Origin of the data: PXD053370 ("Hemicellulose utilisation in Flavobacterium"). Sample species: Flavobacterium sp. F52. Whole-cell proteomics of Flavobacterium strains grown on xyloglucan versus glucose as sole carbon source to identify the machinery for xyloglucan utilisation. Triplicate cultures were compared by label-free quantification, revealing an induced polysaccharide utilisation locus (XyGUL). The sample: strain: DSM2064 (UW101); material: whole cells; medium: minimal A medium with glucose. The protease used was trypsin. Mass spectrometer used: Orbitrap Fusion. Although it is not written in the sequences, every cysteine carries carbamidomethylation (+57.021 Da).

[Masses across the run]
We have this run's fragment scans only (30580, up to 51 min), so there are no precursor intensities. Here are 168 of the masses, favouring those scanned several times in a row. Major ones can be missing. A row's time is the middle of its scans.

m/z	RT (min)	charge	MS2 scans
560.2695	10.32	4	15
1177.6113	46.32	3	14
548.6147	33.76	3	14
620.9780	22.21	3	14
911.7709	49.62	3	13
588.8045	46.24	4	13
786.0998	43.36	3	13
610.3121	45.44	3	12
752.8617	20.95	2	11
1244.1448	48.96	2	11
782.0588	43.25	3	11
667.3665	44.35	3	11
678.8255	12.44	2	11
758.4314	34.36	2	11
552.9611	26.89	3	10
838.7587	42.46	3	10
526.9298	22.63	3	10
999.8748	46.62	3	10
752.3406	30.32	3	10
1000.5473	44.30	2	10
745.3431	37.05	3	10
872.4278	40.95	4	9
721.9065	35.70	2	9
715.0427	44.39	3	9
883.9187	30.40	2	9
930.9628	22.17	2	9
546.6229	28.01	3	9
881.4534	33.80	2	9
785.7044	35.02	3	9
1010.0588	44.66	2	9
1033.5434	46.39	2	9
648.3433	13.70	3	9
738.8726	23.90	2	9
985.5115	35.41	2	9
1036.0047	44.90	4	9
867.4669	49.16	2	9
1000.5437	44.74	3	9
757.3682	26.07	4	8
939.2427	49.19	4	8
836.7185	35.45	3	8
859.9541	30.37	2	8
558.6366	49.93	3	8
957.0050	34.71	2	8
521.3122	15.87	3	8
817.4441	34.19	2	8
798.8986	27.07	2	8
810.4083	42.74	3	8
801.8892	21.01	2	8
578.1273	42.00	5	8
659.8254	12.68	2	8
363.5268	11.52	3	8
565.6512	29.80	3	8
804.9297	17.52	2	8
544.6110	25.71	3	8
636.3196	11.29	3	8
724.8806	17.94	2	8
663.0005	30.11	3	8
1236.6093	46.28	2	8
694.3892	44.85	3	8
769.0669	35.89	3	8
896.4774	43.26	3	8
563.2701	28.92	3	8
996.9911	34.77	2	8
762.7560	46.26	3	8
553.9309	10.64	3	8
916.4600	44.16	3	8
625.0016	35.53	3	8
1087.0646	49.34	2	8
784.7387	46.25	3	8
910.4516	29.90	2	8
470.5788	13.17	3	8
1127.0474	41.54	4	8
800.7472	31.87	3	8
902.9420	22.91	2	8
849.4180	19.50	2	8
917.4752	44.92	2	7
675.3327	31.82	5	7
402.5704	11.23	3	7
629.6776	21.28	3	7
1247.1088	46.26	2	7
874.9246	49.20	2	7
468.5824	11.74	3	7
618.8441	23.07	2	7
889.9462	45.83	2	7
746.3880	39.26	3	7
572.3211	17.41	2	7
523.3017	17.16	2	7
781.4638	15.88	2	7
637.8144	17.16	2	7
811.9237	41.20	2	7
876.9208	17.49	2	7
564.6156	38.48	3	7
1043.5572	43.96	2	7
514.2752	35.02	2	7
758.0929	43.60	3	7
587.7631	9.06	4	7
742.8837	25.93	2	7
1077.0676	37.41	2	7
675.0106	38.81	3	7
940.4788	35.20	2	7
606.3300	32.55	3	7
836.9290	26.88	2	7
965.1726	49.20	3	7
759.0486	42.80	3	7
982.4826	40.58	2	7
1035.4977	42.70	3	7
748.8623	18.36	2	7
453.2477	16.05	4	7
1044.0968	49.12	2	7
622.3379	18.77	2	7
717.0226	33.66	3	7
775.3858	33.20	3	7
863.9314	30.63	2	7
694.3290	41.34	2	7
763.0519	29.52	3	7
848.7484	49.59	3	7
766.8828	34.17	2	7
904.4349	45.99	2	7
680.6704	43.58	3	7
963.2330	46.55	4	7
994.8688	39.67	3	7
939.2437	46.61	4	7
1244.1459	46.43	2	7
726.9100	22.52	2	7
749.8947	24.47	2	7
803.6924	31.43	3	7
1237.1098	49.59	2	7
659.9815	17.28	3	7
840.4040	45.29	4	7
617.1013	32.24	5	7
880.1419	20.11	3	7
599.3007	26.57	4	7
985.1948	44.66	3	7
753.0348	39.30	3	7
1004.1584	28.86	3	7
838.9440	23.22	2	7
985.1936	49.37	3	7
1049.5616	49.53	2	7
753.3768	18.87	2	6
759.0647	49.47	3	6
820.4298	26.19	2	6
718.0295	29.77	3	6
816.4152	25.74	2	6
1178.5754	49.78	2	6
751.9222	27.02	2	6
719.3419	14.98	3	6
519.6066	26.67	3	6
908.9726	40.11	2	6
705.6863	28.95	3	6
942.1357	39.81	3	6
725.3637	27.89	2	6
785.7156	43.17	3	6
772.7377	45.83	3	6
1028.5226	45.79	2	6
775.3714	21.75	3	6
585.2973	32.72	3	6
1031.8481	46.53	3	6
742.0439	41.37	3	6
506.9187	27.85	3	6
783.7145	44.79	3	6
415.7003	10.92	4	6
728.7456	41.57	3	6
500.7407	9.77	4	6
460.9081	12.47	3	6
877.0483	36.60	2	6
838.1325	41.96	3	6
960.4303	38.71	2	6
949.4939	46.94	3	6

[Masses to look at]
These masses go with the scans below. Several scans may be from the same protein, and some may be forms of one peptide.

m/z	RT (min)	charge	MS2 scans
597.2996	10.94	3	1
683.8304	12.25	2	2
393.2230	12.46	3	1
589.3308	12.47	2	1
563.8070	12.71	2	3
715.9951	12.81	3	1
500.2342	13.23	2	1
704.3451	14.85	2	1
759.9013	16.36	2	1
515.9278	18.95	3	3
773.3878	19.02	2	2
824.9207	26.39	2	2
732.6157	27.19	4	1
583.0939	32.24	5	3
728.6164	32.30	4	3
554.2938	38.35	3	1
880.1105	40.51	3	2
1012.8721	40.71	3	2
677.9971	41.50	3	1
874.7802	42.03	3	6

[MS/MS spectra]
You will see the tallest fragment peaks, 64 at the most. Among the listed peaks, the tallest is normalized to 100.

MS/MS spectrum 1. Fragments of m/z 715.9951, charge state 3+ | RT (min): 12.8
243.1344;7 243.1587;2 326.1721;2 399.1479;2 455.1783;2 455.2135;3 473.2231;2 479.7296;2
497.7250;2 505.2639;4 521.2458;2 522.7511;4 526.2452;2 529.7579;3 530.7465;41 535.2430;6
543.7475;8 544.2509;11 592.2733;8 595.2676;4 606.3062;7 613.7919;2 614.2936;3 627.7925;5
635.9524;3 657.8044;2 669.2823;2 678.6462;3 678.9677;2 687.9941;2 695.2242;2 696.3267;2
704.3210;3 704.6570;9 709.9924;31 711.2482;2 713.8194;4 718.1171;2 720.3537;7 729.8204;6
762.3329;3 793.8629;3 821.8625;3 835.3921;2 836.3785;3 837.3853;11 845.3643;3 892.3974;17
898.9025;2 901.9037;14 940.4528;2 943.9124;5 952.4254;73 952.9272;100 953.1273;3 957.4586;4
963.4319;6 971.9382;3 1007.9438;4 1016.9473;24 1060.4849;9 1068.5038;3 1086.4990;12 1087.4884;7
Labelled peaks: 505.2639 -> y(5), 606.3062 -> y(6), 720.3537 -> y(7), 835.3921 -> y(8), 892.3974 -> y(9), 963.4319 -> y(10), 1060.4849 -> y(11), 530.7465 -> y(11) 2+, 595.2676 -> y(12) 2+, 729.8204 -> y(15) 2+, 793.8629 -> y(16) 2+, 837.3853 -> y(17) 2+, 901.9037 -> y(18) 2+, 952.4254 -> y(19) 2+, 1016.9473 -> y(20) 2+, 243.1344 -> b(2), 473.2231 -> b(4), 957.4586 -> b(9), 1086.4990 -> b(10), 543.7475 -> b(10) 2+, 592.2733 -> b(11) 2+, 627.7925 -> b(12) 2+, 713.8194 -> b(14) 2+, 971.9382 -> b(19) 2+, 943.9124 -> y(19)-NH3 2+, 1007.9438 -> y(20)-H2O 2+, 326.1721 -> b(3)-H2O, 455.2135 -> b(4)-H2O, 535.2430 -> b(10)-NH3 2+, 762.3329 -> b(15)-NH3 2+, 898.9025 -> b(18)-NH3 2+, 709.9924 -> prec-H2O 3+, 399.1479 -> internal-GPDE, 952.9272 -> y(19) 2+ isotope
Putative peptide: IETESKGPDEPAGDNTTAEGK - 0.99

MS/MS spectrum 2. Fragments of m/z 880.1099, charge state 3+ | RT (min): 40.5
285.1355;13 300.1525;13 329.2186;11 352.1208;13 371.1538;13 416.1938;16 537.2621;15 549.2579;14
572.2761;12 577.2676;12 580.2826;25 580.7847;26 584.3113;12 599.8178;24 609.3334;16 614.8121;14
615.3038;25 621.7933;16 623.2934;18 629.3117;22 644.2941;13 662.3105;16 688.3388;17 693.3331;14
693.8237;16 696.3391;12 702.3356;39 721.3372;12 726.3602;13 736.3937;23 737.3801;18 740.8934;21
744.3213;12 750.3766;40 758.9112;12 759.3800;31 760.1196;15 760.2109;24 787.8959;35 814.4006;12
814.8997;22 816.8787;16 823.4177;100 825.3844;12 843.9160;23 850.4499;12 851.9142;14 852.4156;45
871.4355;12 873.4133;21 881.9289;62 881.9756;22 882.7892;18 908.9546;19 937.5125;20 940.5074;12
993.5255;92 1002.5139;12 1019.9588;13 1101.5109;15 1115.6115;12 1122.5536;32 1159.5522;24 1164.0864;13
Labelled peaks: 736.3937 -> y(6), 823.4177 -> y(7), 993.5255 -> y(9), 1122.5536 -> y(10), 644.2941 -> b(6), 871.4355 -> b(8), 1159.5522 -> b(11), 580.2826 -> b(11) 2+, 702.3356 -> b(13) 2+, 851.9142 -> b(16) 2+, 329.2186 -> y(3)-CH4SO, 609.3334 -> y(11)-H2O 2+, 693.3331 -> b(13)-H2O 2+, 693.8237 -> b(13)-NH3 2+, 750.3766 -> b(14)-NH3 2+, 814.4006 -> b(15)-H2O 2+, 814.8997 -> b(15)-NH3 2+, 300.1525 -> internal-LEG, 580.7847 -> b(11) 2+ isotope
Putative peptide: ANETLDKVSNSPFLEGISITEM(ox)VK - 0.90

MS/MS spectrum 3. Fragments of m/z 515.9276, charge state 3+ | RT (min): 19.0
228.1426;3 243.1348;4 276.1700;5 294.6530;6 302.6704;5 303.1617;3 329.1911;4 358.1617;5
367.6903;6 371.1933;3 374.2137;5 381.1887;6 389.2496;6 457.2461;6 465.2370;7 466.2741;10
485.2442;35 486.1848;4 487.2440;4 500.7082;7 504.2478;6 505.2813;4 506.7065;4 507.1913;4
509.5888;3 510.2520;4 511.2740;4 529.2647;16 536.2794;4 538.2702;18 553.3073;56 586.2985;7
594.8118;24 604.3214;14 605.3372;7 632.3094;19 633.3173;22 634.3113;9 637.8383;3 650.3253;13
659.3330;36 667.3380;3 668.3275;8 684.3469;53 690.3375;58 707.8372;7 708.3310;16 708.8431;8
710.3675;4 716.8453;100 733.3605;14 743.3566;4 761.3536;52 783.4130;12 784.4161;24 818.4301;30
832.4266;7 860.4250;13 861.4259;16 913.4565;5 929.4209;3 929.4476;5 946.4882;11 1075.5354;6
Labelled peaks: 276.1700 -> y(2), 389.2496 -> y(3), 633.3173 -> y(5), 690.3375 -> y(6), 818.4301 -> y(7), 946.4882 -> y(8), 1075.5354 -> y(9), 538.2702 -> y(9) 2+, 594.8118 -> y(10) 2+, 659.3330 -> y(11) 2+, 716.8453 -> y(12) 2+, 358.1617 -> b(3), 913.4565 -> b(8), 487.2440 -> y(4)-NH3, 465.2370 -> y(8)-NH3 2+, 529.2647 -> y(9)-H2O 2+, 586.2985 -> y(10)-NH3 2+, 650.3253 -> y(11)-H2O 2+, 707.8372 -> y(12)-H2O 2+, 708.3310 -> y(12)-NH3 2+, 510.2520 -> prec-NH3 3+, 243.1348 -> internal-EL, 371.1933 -> internal-LEQ
Putative peptide: IDELEQKGEDITR - 0.99
Protein: Phosphate transport regulator related to PhoU (BB050_00069, A0A1G5DR99, Flavobacterium anhuiense)
Probably mixed in: AREQFEVMSYKR (3+, m/z 515.26): 228.1426 -> b(2), 466.2741 -> y(3), 485.2442 -> b(4), 553.3073 -> y(4), 632.3094 -> b(5), 684.3469 -> y(5), 761.3536 -> b(6), 783.4130 -> y(6), 860.4250 -> b(7)

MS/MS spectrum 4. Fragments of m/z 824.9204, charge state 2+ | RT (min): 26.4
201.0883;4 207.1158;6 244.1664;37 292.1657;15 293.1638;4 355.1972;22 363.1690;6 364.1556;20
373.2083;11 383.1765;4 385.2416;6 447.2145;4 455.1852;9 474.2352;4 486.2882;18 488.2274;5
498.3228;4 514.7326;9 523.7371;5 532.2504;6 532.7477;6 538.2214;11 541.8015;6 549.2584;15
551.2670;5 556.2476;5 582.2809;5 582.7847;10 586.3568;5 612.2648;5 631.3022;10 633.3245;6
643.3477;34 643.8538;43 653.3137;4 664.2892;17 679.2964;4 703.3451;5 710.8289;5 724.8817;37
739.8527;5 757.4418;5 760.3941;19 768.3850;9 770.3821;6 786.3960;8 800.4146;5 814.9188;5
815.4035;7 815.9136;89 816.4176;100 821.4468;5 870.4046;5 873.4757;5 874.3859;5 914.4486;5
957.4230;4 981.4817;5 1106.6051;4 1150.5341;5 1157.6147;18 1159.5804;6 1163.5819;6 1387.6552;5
Labelled peaks: 244.1664 -> y(2), 373.2083 -> y(3), 486.2882 -> y(4), 757.4418 -> y(7), 1157.6147 -> y(11), 643.3477 -> y(12) 2+, 724.8817 -> y(13) 2+, 760.3941 -> y(14) 2+, 201.0883 -> b(2), 364.1556 -> b(3), 549.2584 -> b(5), 664.2892 -> b(6), 532.7477 -> b(10) 2+, 582.2809 -> b(11) 2+, 703.3451 -> b(13) 2+, 355.1972 -> y(3)-H2O, 474.2352 -> b(4)-H2O, 532.2504 -> b(5)-NH3, 874.3859 -> b(8)-H2O, 488.2274 -> b(9)-H2O 2+, 523.7371 -> b(10)-H2O 2+, 1387.6552 -> b(13)-H2O, 815.9136 -> prec-H2O 2+, 816.4176 -> prec-NH3 2+, 292.1657 -> internal-YK, 385.2416 -> internal-TAVL, 643.8538 -> y(12) 2+ isotope
Putative peptide: EAYKGDLDTAVLEPK - 0.99

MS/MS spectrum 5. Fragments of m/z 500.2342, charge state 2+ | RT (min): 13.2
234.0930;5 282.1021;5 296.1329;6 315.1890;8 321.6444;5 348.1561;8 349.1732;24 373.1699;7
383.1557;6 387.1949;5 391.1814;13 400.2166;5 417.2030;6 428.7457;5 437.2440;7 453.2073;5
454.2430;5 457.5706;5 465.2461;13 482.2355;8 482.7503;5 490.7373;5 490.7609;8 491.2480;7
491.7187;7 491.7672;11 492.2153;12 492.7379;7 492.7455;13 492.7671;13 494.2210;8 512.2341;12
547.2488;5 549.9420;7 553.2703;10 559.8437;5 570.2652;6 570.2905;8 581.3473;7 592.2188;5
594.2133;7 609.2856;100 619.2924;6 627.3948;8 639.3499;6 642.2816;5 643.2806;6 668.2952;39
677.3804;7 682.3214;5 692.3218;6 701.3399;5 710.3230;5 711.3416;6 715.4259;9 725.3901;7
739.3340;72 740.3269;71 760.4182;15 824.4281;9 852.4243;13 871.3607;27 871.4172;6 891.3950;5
Labelled peaks: 349.1732 -> y(3), 512.2341 -> y(4), 609.2856 -> y(5), 740.3269 -> y(6), 871.3607 -> y(7), 391.1814 -> b(3), 494.2210 -> y(4)-H2O, 373.1699 -> b(3)-H2O, 491.7187 -> prec-NH3 2+, 348.1561 -> internal-PYS
Putative peptide: KMMPYSDK - 0.99
Protein: Uncharacterized protein (BB050_01623, A0A1G5C2L7, Flavobacterium anhuiense)

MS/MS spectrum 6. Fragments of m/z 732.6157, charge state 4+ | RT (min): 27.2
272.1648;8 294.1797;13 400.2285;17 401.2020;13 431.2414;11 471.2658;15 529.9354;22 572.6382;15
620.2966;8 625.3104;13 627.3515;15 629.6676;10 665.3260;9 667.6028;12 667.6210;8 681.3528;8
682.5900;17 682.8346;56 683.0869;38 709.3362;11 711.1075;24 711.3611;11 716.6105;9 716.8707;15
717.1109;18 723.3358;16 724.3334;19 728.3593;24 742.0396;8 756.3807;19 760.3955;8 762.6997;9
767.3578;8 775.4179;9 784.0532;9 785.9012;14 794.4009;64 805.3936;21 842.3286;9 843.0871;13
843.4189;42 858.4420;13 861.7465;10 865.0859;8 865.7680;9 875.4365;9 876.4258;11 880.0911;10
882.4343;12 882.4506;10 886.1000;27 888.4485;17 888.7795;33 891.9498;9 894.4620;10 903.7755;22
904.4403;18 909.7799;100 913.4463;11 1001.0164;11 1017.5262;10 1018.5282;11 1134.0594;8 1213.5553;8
Labelled peaks: 294.1797 -> y(2), 431.2414 -> y(3), 760.3955 -> y(6), 875.4365 -> y(7), 681.3528 -> y(12) 2+, 794.4009 -> y(14) 2+, 529.9354 -> y(14) 3+, 858.4420 -> y(15) 2+, 572.6382 -> y(15) 3+, 1001.0164 -> y(18) 2+, 1134.0594 -> y(20) 2+, 756.3807 -> y(20) 3+, 805.3936 -> y(21) 3+, 843.0871 -> y(22) 3+, 886.1000 -> y(23) 3+, 909.7799 -> y(24) 3+, 682.5900 -> y(24) 4+, 272.1648 -> b(3), 401.2020 -> b(4), 627.3515 -> y(5)-H2O, 785.9012 -> y(14)-NH3 2+, 882.4343 -> b(16)-NH3 2+, 716.6105 -> prec-CH4SO 4+, 728.3593 -> prec-NH3 4+
Putative peptide: SLAELM(ox)HEDVAKPEITGSKDDLTHFK - 0.99

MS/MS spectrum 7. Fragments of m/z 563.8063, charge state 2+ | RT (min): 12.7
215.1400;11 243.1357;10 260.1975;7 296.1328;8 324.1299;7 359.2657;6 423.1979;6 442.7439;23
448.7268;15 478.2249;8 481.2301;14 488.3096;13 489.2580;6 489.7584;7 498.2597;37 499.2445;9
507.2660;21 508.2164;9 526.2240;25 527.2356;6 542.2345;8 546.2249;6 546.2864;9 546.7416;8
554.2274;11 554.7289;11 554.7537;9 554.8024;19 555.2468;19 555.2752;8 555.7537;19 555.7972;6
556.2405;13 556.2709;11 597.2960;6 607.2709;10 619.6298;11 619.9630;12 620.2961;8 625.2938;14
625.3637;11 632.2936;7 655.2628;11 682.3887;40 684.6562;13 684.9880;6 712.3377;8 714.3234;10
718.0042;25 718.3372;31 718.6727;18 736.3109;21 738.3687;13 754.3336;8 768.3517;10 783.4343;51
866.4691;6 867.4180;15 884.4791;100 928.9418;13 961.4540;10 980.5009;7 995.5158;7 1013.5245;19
Labelled peaks: 260.1975 -> y(2), 359.2657 -> y(3), 488.3096 -> y(4), 625.3637 -> y(5), 682.3887 -> y(6), 783.4343 -> y(7), 884.4791 -> y(8), 442.7439 -> y(8) 2+, 1013.5245 -> y(9), 507.2660 -> y(9) 2+, 243.1357 -> b(2), 768.3517 -> b(7), 867.4180 -> b(8), 980.5009 -> b(9), 866.4691 -> y(8)-H2O, 995.5158 -> y(9)-H2O, 498.2597 -> y(9)-H2O 2+, 215.1400 -> a(2), 554.8024 -> prec-H2O 2+, 296.1328 -> internal-TGH, 324.1299 -> internal-GHE, 423.1979 -> internal-GHEV
Putative peptide: LETTGHEVLK - 0.99

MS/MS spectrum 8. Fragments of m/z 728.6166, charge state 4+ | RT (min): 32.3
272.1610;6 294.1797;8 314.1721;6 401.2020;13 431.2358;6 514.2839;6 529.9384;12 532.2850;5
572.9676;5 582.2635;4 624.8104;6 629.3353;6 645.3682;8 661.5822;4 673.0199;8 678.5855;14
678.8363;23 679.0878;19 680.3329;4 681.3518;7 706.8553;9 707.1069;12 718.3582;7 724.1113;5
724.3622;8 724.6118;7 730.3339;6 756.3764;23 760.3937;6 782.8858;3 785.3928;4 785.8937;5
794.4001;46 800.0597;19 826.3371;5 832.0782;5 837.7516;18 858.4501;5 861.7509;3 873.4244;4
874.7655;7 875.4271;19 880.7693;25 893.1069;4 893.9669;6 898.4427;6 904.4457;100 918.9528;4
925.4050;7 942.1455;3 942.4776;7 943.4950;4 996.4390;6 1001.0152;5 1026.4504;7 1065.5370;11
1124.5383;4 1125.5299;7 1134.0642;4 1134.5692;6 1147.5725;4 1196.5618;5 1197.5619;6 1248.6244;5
Compared with scan 6, the neutral mass is about 16.00 Da lighter. Shared peaks include scan 6's y(3), y(6), y(7), y(12) 2+, y(14) 2+, y(14) 3+, y(15) 2+ and y(18) 2+. Moved by the same mass, divided by the ion's charge: scan 6's y(21) 3+ to 800.0597, y(22) 3+ to 837.7516, y(23) 3+ to 880.7693, y(24) 3+ to 904.4457, y(24) 4+ to 678.5855.
Labelled peaks: 294.1797 -> y(2), 431.2358 -> y(3), 532.2850 -> y(4), 645.3682 -> y(5), 760.3937 -> y(6), 875.4271 -> y(7), 1147.5725 -> y(10), 1248.6244 -> y(11), 624.8104 -> y(11) 2+, 681.3518 -> y(12) 2+, 794.4001 -> y(14) 2+, 529.9384 -> y(14) 3+, 858.4501 -> y(15) 2+, 893.9669 -> y(16) 2+, 943.4950 -> y(17) 2+, 629.3353 -> y(17) 3+, 1001.0152 -> y(18) 2+, 1065.5370 -> y(19) 2+, 800.0597 -> y(21) 3+, 837.7516 -> y(22) 3+, 880.7693 -> y(23) 3+, 904.4457 -> y(24) 3+, 678.5855 -> y(24) 4+, 942.1455 -> y(25) 3+, 706.8553 -> y(25) 4+, 272.1610 -> b(3), 401.2020 -> b(4), 514.2839 -> b(5), 1026.4504 -> b(9), 1125.5299 -> b(10), 1196.5618 -> b(11), 756.3764 -> b(21) 3+, 873.4244 -> b(24) 3+, 785.3928 -> y(14)-H2O 2+, 785.8937 -> y(14)-NH3 2+, 724.1113 -> prec-H2O 4+, 724.3622 -> prec-NH3 4+, 314.1721 -> internal-LAE, 678.8363 -> y(24) 4+ isotope, 679.0878 -> y(24) 4+ 2nd isotope, 707.1069 -> y(25) 4+ isotope, 724.6118 -> prec-NH3 4+ isotope, 942.4776 -> y(25) 3+ isotope, 1197.5619 -> b(11) isotope
Putative peptide: SLAELMHEDVAKPEITGSKDDLTHFK - 0.99

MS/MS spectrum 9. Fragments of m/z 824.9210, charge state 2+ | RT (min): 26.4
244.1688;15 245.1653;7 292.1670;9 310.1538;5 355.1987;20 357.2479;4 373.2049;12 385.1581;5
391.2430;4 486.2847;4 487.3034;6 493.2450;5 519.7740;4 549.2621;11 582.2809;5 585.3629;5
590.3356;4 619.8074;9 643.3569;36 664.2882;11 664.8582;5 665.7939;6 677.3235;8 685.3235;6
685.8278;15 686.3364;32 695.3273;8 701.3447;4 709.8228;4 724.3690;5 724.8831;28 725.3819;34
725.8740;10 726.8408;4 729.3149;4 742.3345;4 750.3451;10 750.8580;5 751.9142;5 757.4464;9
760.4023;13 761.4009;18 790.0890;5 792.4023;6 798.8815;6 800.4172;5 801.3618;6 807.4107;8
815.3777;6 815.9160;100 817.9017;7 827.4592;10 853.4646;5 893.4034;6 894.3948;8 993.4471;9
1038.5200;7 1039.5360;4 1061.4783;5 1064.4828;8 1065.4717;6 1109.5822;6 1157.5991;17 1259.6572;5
The same precursor as scan 4 and at about the same time. The peaks in common include scan 4's y(2), y(3), y(4), y(7), y(11), y(12) 2+, y(13) 2+ and y(14) 2+.
Labelled peaks: 244.1688 -> y(2), 373.2049 -> y(3), 486.2847 -> y(4), 585.3629 -> y(5), 757.4464 -> y(7), 1157.5991 -> y(11), 643.3569 -> y(12) 2+, 724.8831 -> y(13) 2+, 760.4023 -> y(14) 2+, 549.2621 -> b(5), 664.2882 -> b(6), 993.4471 -> b(9), 1064.4828 -> b(10), 582.2809 -> b(11) 2+, 355.1987 -> y(3)-H2O, 815.9160 -> prec-H2O 2+, 292.1670 -> internal-YK, 725.3819 -> y(13) 2+ isotope
Putative peptide: EAYKGDLDTAVLEPK - 0.99

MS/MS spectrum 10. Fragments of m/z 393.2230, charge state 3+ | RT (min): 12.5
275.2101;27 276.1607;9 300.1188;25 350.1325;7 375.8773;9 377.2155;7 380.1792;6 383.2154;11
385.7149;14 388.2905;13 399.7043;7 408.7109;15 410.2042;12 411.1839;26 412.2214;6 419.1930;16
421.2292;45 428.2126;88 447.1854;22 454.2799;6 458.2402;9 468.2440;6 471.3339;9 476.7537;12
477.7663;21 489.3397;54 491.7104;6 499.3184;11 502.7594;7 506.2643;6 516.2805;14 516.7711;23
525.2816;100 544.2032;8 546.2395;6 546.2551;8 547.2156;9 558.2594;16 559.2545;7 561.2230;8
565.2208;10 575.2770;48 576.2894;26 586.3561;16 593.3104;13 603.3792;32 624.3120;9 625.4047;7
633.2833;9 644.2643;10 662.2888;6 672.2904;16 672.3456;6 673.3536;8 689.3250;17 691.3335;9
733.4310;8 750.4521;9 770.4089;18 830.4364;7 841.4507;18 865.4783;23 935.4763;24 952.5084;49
Labelled peaks: 275.2101 -> y(2), 388.2905 -> y(3), 489.3397 -> y(4), 603.3792 -> y(5), 750.4521 -> y(6), 865.4783 -> y(7), 952.5084 -> y(8), 476.7537 -> y(8) 2+, 525.2816 -> y(9) 2+, 428.2126 -> b(4), 575.2770 -> b(5), 689.3250 -> b(6), 516.2805 -> b(9) 2+, 471.3339 -> y(4)-H2O, 586.3561 -> y(5)-NH3, 733.4310 -> y(6)-NH3, 935.4763 -> y(8)-NH3, 468.2440 -> y(8)-NH3 2+, 516.7711 -> y(9)-NH3 2+, 410.2042 -> b(4)-H2O, 411.1839 -> b(4)-NH3, 558.2594 -> b(5)-NH3, 672.2904 -> b(6)-NH3, 300.1188 -> internal-PSD, 350.1325 -> internal-SDF, 447.1854 -> internal-PSDF
Putative peptide: KPSDFNTLKK - 0.99
Protein: Response regulator rcp1 (rcp1_1, A0AAC9CXH5, Flavobacterium anhuiense)

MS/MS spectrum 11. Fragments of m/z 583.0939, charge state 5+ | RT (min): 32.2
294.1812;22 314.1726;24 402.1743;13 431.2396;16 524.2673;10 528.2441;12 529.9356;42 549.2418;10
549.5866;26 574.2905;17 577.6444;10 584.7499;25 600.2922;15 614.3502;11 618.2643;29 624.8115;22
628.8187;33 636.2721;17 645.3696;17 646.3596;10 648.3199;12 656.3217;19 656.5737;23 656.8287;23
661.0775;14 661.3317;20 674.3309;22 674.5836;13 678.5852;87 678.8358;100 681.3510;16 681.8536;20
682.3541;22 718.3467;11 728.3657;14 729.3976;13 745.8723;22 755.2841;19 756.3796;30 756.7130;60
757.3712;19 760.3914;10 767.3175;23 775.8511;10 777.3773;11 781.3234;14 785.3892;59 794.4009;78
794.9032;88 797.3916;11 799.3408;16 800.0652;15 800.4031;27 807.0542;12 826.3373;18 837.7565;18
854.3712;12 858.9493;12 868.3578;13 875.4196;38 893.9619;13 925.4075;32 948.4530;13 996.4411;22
Same neutral mass as scan 8, in a different charge state and at about the same time. The peaks in common include scan 8's y(7), y(11) 2+, y(12) 2+, y(14) 2+, y(14) 3+, y(16) 2+, y(21) 3+ and y(22) 3+.
Labelled peaks: 294.1812 -> y(2), 431.2396 -> y(3), 645.3696 -> y(5), 760.3914 -> y(6), 875.4196 -> y(7), 574.2905 -> y(10) 2+, 624.8115 -> y(11) 2+, 681.3510 -> y(12) 2+, 745.8723 -> y(13) 2+, 794.4009 -> y(14) 2+, 529.9356 -> y(14) 3+, 893.9619 -> y(16) 2+, 800.0652 -> y(21) 3+, 837.7565 -> y(22) 3+, 756.3796 -> b(21) 3+, 785.3892 -> y(14)-H2O 2+, 314.1726 -> internal-LAE, 681.8536 -> y(12) 2+ isotope, 682.3541 -> y(12) 2+ 2nd isotope, 756.7130 -> b(21) 3+ isotope, 794.9032 -> y(14) 2+ isotope, 800.4031 -> y(21) 3+ isotope
Putative peptide: SLAELMHEDVAKPEITGSKDDLTHFK - 0.99

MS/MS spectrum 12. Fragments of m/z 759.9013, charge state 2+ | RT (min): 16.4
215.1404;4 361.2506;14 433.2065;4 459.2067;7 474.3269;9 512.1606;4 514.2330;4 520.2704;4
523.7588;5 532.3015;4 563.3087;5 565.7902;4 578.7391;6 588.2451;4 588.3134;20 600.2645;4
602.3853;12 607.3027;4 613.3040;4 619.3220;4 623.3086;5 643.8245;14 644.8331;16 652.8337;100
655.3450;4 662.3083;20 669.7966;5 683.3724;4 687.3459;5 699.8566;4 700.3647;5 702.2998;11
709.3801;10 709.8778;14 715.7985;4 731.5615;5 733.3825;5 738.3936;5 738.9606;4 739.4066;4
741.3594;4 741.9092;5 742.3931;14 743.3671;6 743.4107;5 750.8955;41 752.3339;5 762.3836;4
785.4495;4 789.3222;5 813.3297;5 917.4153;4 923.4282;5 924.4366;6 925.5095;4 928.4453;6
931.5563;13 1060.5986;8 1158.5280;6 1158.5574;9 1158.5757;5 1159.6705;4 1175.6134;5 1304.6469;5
Labelled peaks: 361.2506 -> y(3), 474.3269 -> y(4), 602.3853 -> y(5), 931.5563 -> y(8), 1060.5986 -> y(9), 1175.6134 -> y(10), 588.3134 -> y(10) 2+, 1304.6469 -> y(11), 652.8337 -> y(11) 2+, 709.3801 -> y(12) 2+, 215.1404 -> b(2), 459.2067 -> b(4), 588.2451 -> b(5), 702.2998 -> b(6), 789.3222 -> b(7), 917.4153 -> b(8), 1158.5574 -> b(10), 643.8245 -> y(11)-H2O 2+, 700.3647 -> y(12)-H2O 2+, 514.2330 -> b(9)-H2O 2+, 750.8955 -> prec-H2O 2+, 709.8778 -> y(12) 2+ isotope
Putative peptide: TIEDENSKQILTK - 0.99

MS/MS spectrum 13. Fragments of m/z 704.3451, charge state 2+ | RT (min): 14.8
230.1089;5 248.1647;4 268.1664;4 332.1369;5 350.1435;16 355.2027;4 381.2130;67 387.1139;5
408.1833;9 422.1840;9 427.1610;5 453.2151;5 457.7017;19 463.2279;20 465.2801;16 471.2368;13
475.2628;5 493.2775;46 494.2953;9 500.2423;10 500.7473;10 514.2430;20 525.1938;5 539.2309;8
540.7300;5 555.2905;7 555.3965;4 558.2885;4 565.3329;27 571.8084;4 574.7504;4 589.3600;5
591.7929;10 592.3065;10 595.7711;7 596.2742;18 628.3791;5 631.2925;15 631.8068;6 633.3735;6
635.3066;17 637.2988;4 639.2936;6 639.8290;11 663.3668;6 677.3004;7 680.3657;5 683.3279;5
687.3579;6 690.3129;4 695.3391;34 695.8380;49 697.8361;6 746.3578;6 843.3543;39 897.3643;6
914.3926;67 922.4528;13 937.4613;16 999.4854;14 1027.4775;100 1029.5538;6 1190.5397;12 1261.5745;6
Labelled peaks: 381.2130 -> y(3), 494.2953 -> y(4), 565.3329 -> y(5), 680.3657 -> y(6), 937.4613 -> y(9), 639.8290 -> y(12) 2+, 843.3543 -> b(8), 422.1840 -> b(8) 2+, 914.3926 -> b(9), 457.7017 -> b(9) 2+, 1027.4775 -> b(10), 514.2430 -> b(10) 2+, 1190.5397 -> b(11), 595.7711 -> b(11) 2+, 1261.5745 -> b(12), 631.2925 -> b(12) 2+, 453.2151 -> b(4)-H2O, 897.3643 -> b(9)-NH3, 999.4854 -> a(10), 695.3391 -> prec-H2O 2+, 695.8380 -> prec-NH3 2+
Putative peptide: ENARGEADAIYAK - 0.99

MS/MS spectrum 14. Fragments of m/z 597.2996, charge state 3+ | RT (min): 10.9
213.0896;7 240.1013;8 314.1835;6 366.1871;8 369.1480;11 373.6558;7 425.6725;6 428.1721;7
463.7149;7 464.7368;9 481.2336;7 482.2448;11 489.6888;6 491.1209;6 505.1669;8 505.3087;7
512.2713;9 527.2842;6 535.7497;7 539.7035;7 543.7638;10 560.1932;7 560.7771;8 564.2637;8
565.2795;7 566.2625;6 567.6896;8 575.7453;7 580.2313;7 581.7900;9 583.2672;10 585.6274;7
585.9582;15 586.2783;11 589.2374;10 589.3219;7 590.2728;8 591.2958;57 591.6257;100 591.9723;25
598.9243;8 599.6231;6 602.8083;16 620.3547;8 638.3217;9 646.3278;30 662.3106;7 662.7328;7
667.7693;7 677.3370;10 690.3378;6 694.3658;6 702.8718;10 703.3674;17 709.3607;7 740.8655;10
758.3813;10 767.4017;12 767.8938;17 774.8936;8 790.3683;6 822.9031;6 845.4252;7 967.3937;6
Labelled peaks: 602.8083 -> y(10) 2+, 646.3278 -> y(11) 2+, 702.8718 -> y(12) 2+, 586.2783 -> b(5), 366.1871 -> y(6)-NH3 2+, 694.3658 -> y(12)-NH3 2+, 758.3813 -> y(13)-NH3 2+, 822.9031 -> y(14)-NH3 2+, 240.1013 -> b(2)-H2O, 481.2336 -> b(4)-H2O, 463.7149 -> b(8)-NH3 2+, 591.2958 -> prec-H2O 3+, 591.6257 -> prec-NH3 3+
Putative peptide: QEQLSNKDVENTKEK - 0.60; else anything else - 0.40

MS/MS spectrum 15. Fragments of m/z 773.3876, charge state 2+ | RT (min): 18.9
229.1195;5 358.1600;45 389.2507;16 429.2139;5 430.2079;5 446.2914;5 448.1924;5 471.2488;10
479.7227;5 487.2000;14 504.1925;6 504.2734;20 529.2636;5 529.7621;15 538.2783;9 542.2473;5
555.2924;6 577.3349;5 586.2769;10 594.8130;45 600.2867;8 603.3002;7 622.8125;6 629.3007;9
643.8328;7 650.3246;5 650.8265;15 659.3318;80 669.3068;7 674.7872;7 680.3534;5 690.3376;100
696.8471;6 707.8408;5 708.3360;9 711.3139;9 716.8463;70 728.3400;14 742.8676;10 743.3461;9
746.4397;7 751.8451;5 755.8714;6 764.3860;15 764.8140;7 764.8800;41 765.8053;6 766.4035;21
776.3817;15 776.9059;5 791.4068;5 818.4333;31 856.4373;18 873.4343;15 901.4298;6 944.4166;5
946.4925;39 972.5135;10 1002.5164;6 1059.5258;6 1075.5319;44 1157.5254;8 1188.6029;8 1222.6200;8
Same neutral mass as scan 3, in a different charge state and at about the same time. Shared peaks include scan 3's y(3), y(6), y(7), y(8), y(9), y(10) 2+, y(11) 2+ and y(12) 2+.
Labelled peaks: 389.2507 -> y(3), 504.2734 -> y(4), 690.3376 -> y(6), 818.4333 -> y(7), 946.4925 -> y(8), 1075.5319 -> y(9), 1188.6029 -> y(10), 594.8130 -> y(10) 2+, 659.3318 -> y(11) 2+, 716.8463 -> y(12) 2+, 229.1195 -> b(2), 358.1600 -> b(3), 471.2488 -> b(4), 600.2867 -> b(5), 728.3400 -> b(6), 856.4373 -> b(7), 1157.5254 -> b(10), 529.2636 -> y(9)-H2O 2+, 529.7621 -> y(9)-NH3 2+, 650.3246 -> y(11)-H2O 2+, 650.8265 -> y(11)-NH3 2+, 707.8408 -> y(12)-H2O 2+, 708.3360 -> y(12)-NH3 2+, 711.3139 -> b(6)-NH3, 764.3860 -> prec-H2O 2+, 764.8800 -> prec-NH3 2+, 487.2000 -> internal-DELE
Putative peptide: IDELEQKGEDITR - 0.99
Protein: Phosphate transport regulator related to PhoU (BB050_00069, A0A1G5DR99, Flavobacterium anhuiense)

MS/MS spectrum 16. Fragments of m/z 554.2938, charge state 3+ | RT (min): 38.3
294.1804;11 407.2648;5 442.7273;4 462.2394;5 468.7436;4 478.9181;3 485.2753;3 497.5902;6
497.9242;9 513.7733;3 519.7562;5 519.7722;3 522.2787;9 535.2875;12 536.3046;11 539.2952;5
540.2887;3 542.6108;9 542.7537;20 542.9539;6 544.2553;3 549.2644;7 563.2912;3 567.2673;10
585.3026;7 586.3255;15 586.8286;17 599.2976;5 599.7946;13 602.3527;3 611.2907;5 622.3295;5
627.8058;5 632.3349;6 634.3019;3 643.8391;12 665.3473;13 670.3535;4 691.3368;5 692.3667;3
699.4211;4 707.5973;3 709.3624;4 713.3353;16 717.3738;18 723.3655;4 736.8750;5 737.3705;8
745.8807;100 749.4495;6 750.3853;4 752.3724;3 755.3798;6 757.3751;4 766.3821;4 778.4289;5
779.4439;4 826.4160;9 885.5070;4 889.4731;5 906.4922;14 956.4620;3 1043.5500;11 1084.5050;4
Labelled peaks: 294.1804 -> y(2), 407.2648 -> y(3), 536.3046 -> y(4), 665.3473 -> y(5), 778.4289 -> y(6), 906.4922 -> y(7), 1043.5500 -> y(8), 522.2787 -> y(8) 2+, 586.3255 -> y(9) 2+, 643.8391 -> y(10) 2+, 717.3738 -> y(11) 2+, 745.8807 -> y(12) 2+, 497.5902 -> y(12) 3+, 535.2875 -> y(13) 3+, 755.3798 -> b(7), 563.2912 -> b(10) 2+, 627.8058 -> b(11) 2+, 889.4731 -> y(7)-NH3, 736.8750 -> y(12)-H2O 2+, 737.3705 -> b(7)-H2O, 497.9242 -> y(12) 3+ isotope, 586.8286 -> y(9) 2+ isotope
Putative peptide: GIGFDKHQIEELFK - 0.99

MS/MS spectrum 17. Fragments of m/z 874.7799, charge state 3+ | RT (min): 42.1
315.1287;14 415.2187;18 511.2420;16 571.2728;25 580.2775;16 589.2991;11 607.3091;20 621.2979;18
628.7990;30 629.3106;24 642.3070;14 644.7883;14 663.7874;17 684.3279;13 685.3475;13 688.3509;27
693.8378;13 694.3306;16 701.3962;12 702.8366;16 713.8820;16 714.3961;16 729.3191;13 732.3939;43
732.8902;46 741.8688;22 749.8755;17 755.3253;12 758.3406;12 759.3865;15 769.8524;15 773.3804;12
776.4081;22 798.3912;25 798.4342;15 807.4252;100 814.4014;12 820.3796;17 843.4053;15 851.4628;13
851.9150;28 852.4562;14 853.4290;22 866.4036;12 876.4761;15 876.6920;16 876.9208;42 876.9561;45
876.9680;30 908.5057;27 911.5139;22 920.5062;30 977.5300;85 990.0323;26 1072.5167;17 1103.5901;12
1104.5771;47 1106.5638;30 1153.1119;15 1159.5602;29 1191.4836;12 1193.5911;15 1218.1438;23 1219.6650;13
Compared with scan 2, the neutral mass is about 15.99 Da lighter. The peaks in common include scan 2's b(11), b(11) 2+ and b(16) 2+. Moved by the same mass: that scan's y(7) to 807.4252, y(9) to 977.5300, y(10) to 1106.5638.
Labelled peaks: 607.3091 -> y(5), 807.4252 -> y(7), 920.5062 -> y(8), 977.5300 -> y(9), 1106.5638 -> y(10), 1219.6650 -> y(11), 732.3939 -> y(13) 2+, 990.0323 -> y(18) 2+, 315.1287 -> b(3), 1072.5167 -> b(10), 1159.5602 -> b(11), 580.2775 -> b(11) 2+, 628.7990 -> b(12) 2+, 851.9150 -> b(16) 2+, 589.2991 -> y(5)-H2O, 511.2420 -> b(5)-H2O, 853.4290 -> b(8)-H2O, 571.2728 -> b(11)-H2O 2+, 693.8378 -> b(13)-NH3 2+, 749.8755 -> b(14)-H2O 2+, 814.4014 -> b(15)-H2O 2+, 843.4053 -> b(16)-NH3 2+, 732.8902 -> y(13) 2+ isotope
Putative peptide: ANETLDKVSNSPFLEGISITEMVK - 0.90

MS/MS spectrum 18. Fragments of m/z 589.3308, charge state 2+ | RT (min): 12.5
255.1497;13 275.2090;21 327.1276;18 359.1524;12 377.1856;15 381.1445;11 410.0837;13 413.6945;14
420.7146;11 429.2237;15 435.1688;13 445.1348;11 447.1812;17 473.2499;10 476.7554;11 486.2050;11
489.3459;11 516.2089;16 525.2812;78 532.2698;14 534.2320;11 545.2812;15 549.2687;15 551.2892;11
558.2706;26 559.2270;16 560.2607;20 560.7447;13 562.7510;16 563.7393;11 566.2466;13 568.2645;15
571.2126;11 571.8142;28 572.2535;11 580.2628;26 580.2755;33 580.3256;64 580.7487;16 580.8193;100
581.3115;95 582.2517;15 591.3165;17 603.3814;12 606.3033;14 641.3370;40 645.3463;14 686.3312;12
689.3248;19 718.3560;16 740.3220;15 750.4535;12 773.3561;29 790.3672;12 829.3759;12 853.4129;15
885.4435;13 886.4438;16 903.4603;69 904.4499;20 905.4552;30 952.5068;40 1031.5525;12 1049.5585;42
Same neutral mass as scan 10, at another charge and at about the same time. Shared peaks include that scan's b(6), y(2), y(4), y(5), y(6), y(8), y(8) 2+ and y(9) 2+.
Labelled peaks: 275.2090 -> y(2), 489.3459 -> y(4), 603.3814 -> y(5), 750.4535 -> y(6), 952.5068 -> y(8), 476.7554 -> y(8) 2+, 1049.5585 -> y(9), 525.2812 -> y(9) 2+, 689.3248 -> b(6), 790.3672 -> b(7), 903.4603 -> b(8), 1031.5525 -> b(9), 773.3561 -> b(7)-NH3, 885.4435 -> b(8)-H2O, 886.4438 -> b(8)-NH3, 580.3256 -> prec-H2O 2+, 580.8193 -> prec-NH3 2+
Putative peptide: KPSDFNTLKK - 0.99
Protein: Response regulator rcp1 (rcp1_1, A0AAC9CXH5, Flavobacterium anhuiense)

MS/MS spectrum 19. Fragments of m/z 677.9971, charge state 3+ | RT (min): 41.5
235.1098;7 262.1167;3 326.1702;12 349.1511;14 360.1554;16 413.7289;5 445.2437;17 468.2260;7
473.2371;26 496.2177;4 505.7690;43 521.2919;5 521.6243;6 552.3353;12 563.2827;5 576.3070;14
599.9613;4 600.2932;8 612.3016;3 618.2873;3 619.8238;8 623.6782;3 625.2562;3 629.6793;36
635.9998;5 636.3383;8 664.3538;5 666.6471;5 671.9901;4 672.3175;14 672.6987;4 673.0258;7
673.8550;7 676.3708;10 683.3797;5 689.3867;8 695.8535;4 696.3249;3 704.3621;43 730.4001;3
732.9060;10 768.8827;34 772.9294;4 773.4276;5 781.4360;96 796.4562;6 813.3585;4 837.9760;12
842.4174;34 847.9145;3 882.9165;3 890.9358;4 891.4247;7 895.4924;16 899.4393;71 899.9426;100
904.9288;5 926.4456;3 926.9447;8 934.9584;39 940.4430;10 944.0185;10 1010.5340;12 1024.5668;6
Labelled peaks: 926.4456 -> y(7), 704.3621 -> y(11) 2+, 768.8827 -> y(12) 2+, 842.4174 -> y(13) 2+, 899.4393 -> y(14) 2+, 599.9613 -> y(14) 3+, 934.9584 -> y(15) 2+, 235.1098 -> b(2), 349.1511 -> b(3), 496.2177 -> b(4), 625.2562 -> b(5), 618.2873 -> b(10) 2+, 813.3585 -> b(13) 2+, 695.8535 -> y(11)-NH3 2+, 890.9358 -> y(14)-NH3 2+, 671.9901 -> prec-H2O 3+, 672.3175 -> prec-NH3 3+, 326.1702 -> internal-EPV, 600.2932 -> y(14) 3+ isotope, 899.9426 -> y(14) 2+ isotope
Putative peptide: YANFEPVREEFNELFK - 0.99
Probably mixed in: FPDLPLIIDPSHITGDRK (3+, m/z 678.70): 360.1554 -> b(3), 473.2371 -> b(4), 576.3070 -> y(5), 689.3867 -> y(6), 796.4562 -> b(7), 1010.5340 -> y(9), 1024.5668 -> b(9)

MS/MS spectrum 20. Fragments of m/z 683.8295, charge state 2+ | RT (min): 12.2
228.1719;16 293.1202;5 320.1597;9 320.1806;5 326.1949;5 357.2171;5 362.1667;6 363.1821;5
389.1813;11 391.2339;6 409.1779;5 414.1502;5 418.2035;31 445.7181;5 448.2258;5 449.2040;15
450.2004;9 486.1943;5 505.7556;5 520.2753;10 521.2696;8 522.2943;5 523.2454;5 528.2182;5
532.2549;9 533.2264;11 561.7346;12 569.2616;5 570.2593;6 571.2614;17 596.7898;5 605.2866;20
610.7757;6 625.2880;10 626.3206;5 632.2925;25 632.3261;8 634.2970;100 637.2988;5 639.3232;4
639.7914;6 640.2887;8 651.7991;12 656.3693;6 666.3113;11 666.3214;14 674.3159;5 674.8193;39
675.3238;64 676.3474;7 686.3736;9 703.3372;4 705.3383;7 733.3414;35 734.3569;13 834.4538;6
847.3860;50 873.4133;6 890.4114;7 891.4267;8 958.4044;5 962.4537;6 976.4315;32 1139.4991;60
Labelled peaks: 418.2035 -> y(3), 533.2264 -> y(4), 632.2925 -> y(5), 733.3414 -> y(6), 847.3860 -> y(7), 976.4315 -> y(8), 1139.4991 -> y(9), 570.2593 -> y(9) 2+, 634.2970 -> y(10) 2+, 228.1719 -> b(2), 391.2339 -> b(3), 520.2753 -> b(4), 532.2549 -> b(9) 2+, 958.4044 -> y(8)-H2O, 561.7346 -> y(9)-NH3 2+, 625.2880 -> y(10)-H2O 2+, 523.2454 -> b(9)-H2O 2+, 674.8193 -> prec-H2O 2+, 675.3238 -> prec-NH3 2+
Putative peptide: VKYENTVDNER - 0.99

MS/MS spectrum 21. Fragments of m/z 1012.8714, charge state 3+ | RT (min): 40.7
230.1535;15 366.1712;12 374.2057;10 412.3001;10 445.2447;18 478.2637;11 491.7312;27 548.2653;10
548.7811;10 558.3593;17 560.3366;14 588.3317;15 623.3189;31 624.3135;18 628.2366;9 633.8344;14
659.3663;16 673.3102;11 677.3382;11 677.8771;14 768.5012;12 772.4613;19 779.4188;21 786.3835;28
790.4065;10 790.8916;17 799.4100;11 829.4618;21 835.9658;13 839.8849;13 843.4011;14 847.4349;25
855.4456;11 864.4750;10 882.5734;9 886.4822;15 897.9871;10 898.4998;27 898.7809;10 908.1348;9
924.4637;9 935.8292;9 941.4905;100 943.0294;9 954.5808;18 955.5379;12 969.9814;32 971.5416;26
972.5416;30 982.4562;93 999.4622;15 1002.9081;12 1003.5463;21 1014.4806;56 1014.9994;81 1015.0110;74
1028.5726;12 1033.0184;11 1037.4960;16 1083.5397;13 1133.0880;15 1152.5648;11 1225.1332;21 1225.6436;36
Labelled peaks: 982.4562 -> y(8), 491.7312 -> y(8) 2+, 548.2653 -> y(9) 2+, 1152.5648 -> y(10), 1033.0184 -> y(19) 2+, 1083.5397 -> y(20) 2+, 1133.0880 -> y(21) 2+, 1225.1332 -> y(23) 2+, 941.4905 -> y(26) 3+, 588.3317 -> b(5), 659.3663 -> b(6), 772.4613 -> b(7), 886.4822 -> b(17) 2+, 943.0294 -> b(18) 2+, 971.5416 -> b(19) 2+, 624.3135 -> y(11)-H2O 2+, 954.5808 -> b(9)-H2O, 374.2057 -> internal-LPY, 445.2447 -> internal-PYIA, 1225.6436 -> y(23) 2+ isotope
Putative peptide: TLPYIALVTKPGVTMADLGIPDDNEHKK - 0.90
Protein: Uncharacterized protein (BB050_01623, A0A1G5C2L7, Flavobacterium anhuiense)

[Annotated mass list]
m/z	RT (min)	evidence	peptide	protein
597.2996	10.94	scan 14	QEQLSNKDVENTKEK (uncertain)	-
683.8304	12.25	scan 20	VKYENTVDNER	-
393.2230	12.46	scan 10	KPSDFNTLKK	Response regulator rcp1 (A0AAC9CXH5)
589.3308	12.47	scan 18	KPSDFNTLKK	Response regulator rcp1 (A0AAC9CXH5)
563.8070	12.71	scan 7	LETTGHEVLK	-
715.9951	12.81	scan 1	IETESKGPDEPAGDNTTAEGK	-
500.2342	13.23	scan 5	KMMPYSDK	Uncharacterized protein (A0A1G5C2L7)
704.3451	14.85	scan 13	ENARGEADAIYAK	-
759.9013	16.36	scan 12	TIEDENSKQILTK	-
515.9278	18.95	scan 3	IDELEQKGEDITR	Phosphate transport regulator related to PhoU (A0A1G5DR99)
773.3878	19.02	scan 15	IDELEQKGEDITR	Phosphate transport regulator related to PhoU (A0A1G5DR99)
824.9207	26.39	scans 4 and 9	EAYKGDLDTAVLEPK	-
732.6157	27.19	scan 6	SLAELM(ox)HEDVAKPEITGSKDDLTHFK	-
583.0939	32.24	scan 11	SLAELMHEDVAKPEITGSKDDLTHFK	-
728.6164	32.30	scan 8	SLAELMHEDVAKPEITGSKDDLTHFK	-
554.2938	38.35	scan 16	GIGFDKHQIEELFK	-
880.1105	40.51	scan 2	ANETLDKVSNSPFLEGISITEM(ox)VK	-
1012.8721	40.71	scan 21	TLPYIALVTKPGVTMADLGIPDDNEHKK	Uncharacterized protein (A0A1G5C2L7)
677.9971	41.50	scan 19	YANFEPVREEFNELFK	-
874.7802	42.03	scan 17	ANETLDKVSNSPFLEGISITEMVK	-

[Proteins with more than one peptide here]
- Scans 5 and 21: 2 peptides of Uncharacterized protein (BB050_01623, A0A1G5C2L7, Flavobacterium anhuiense). These scans cover residues 68-95 and 117-124 of its 150 residues.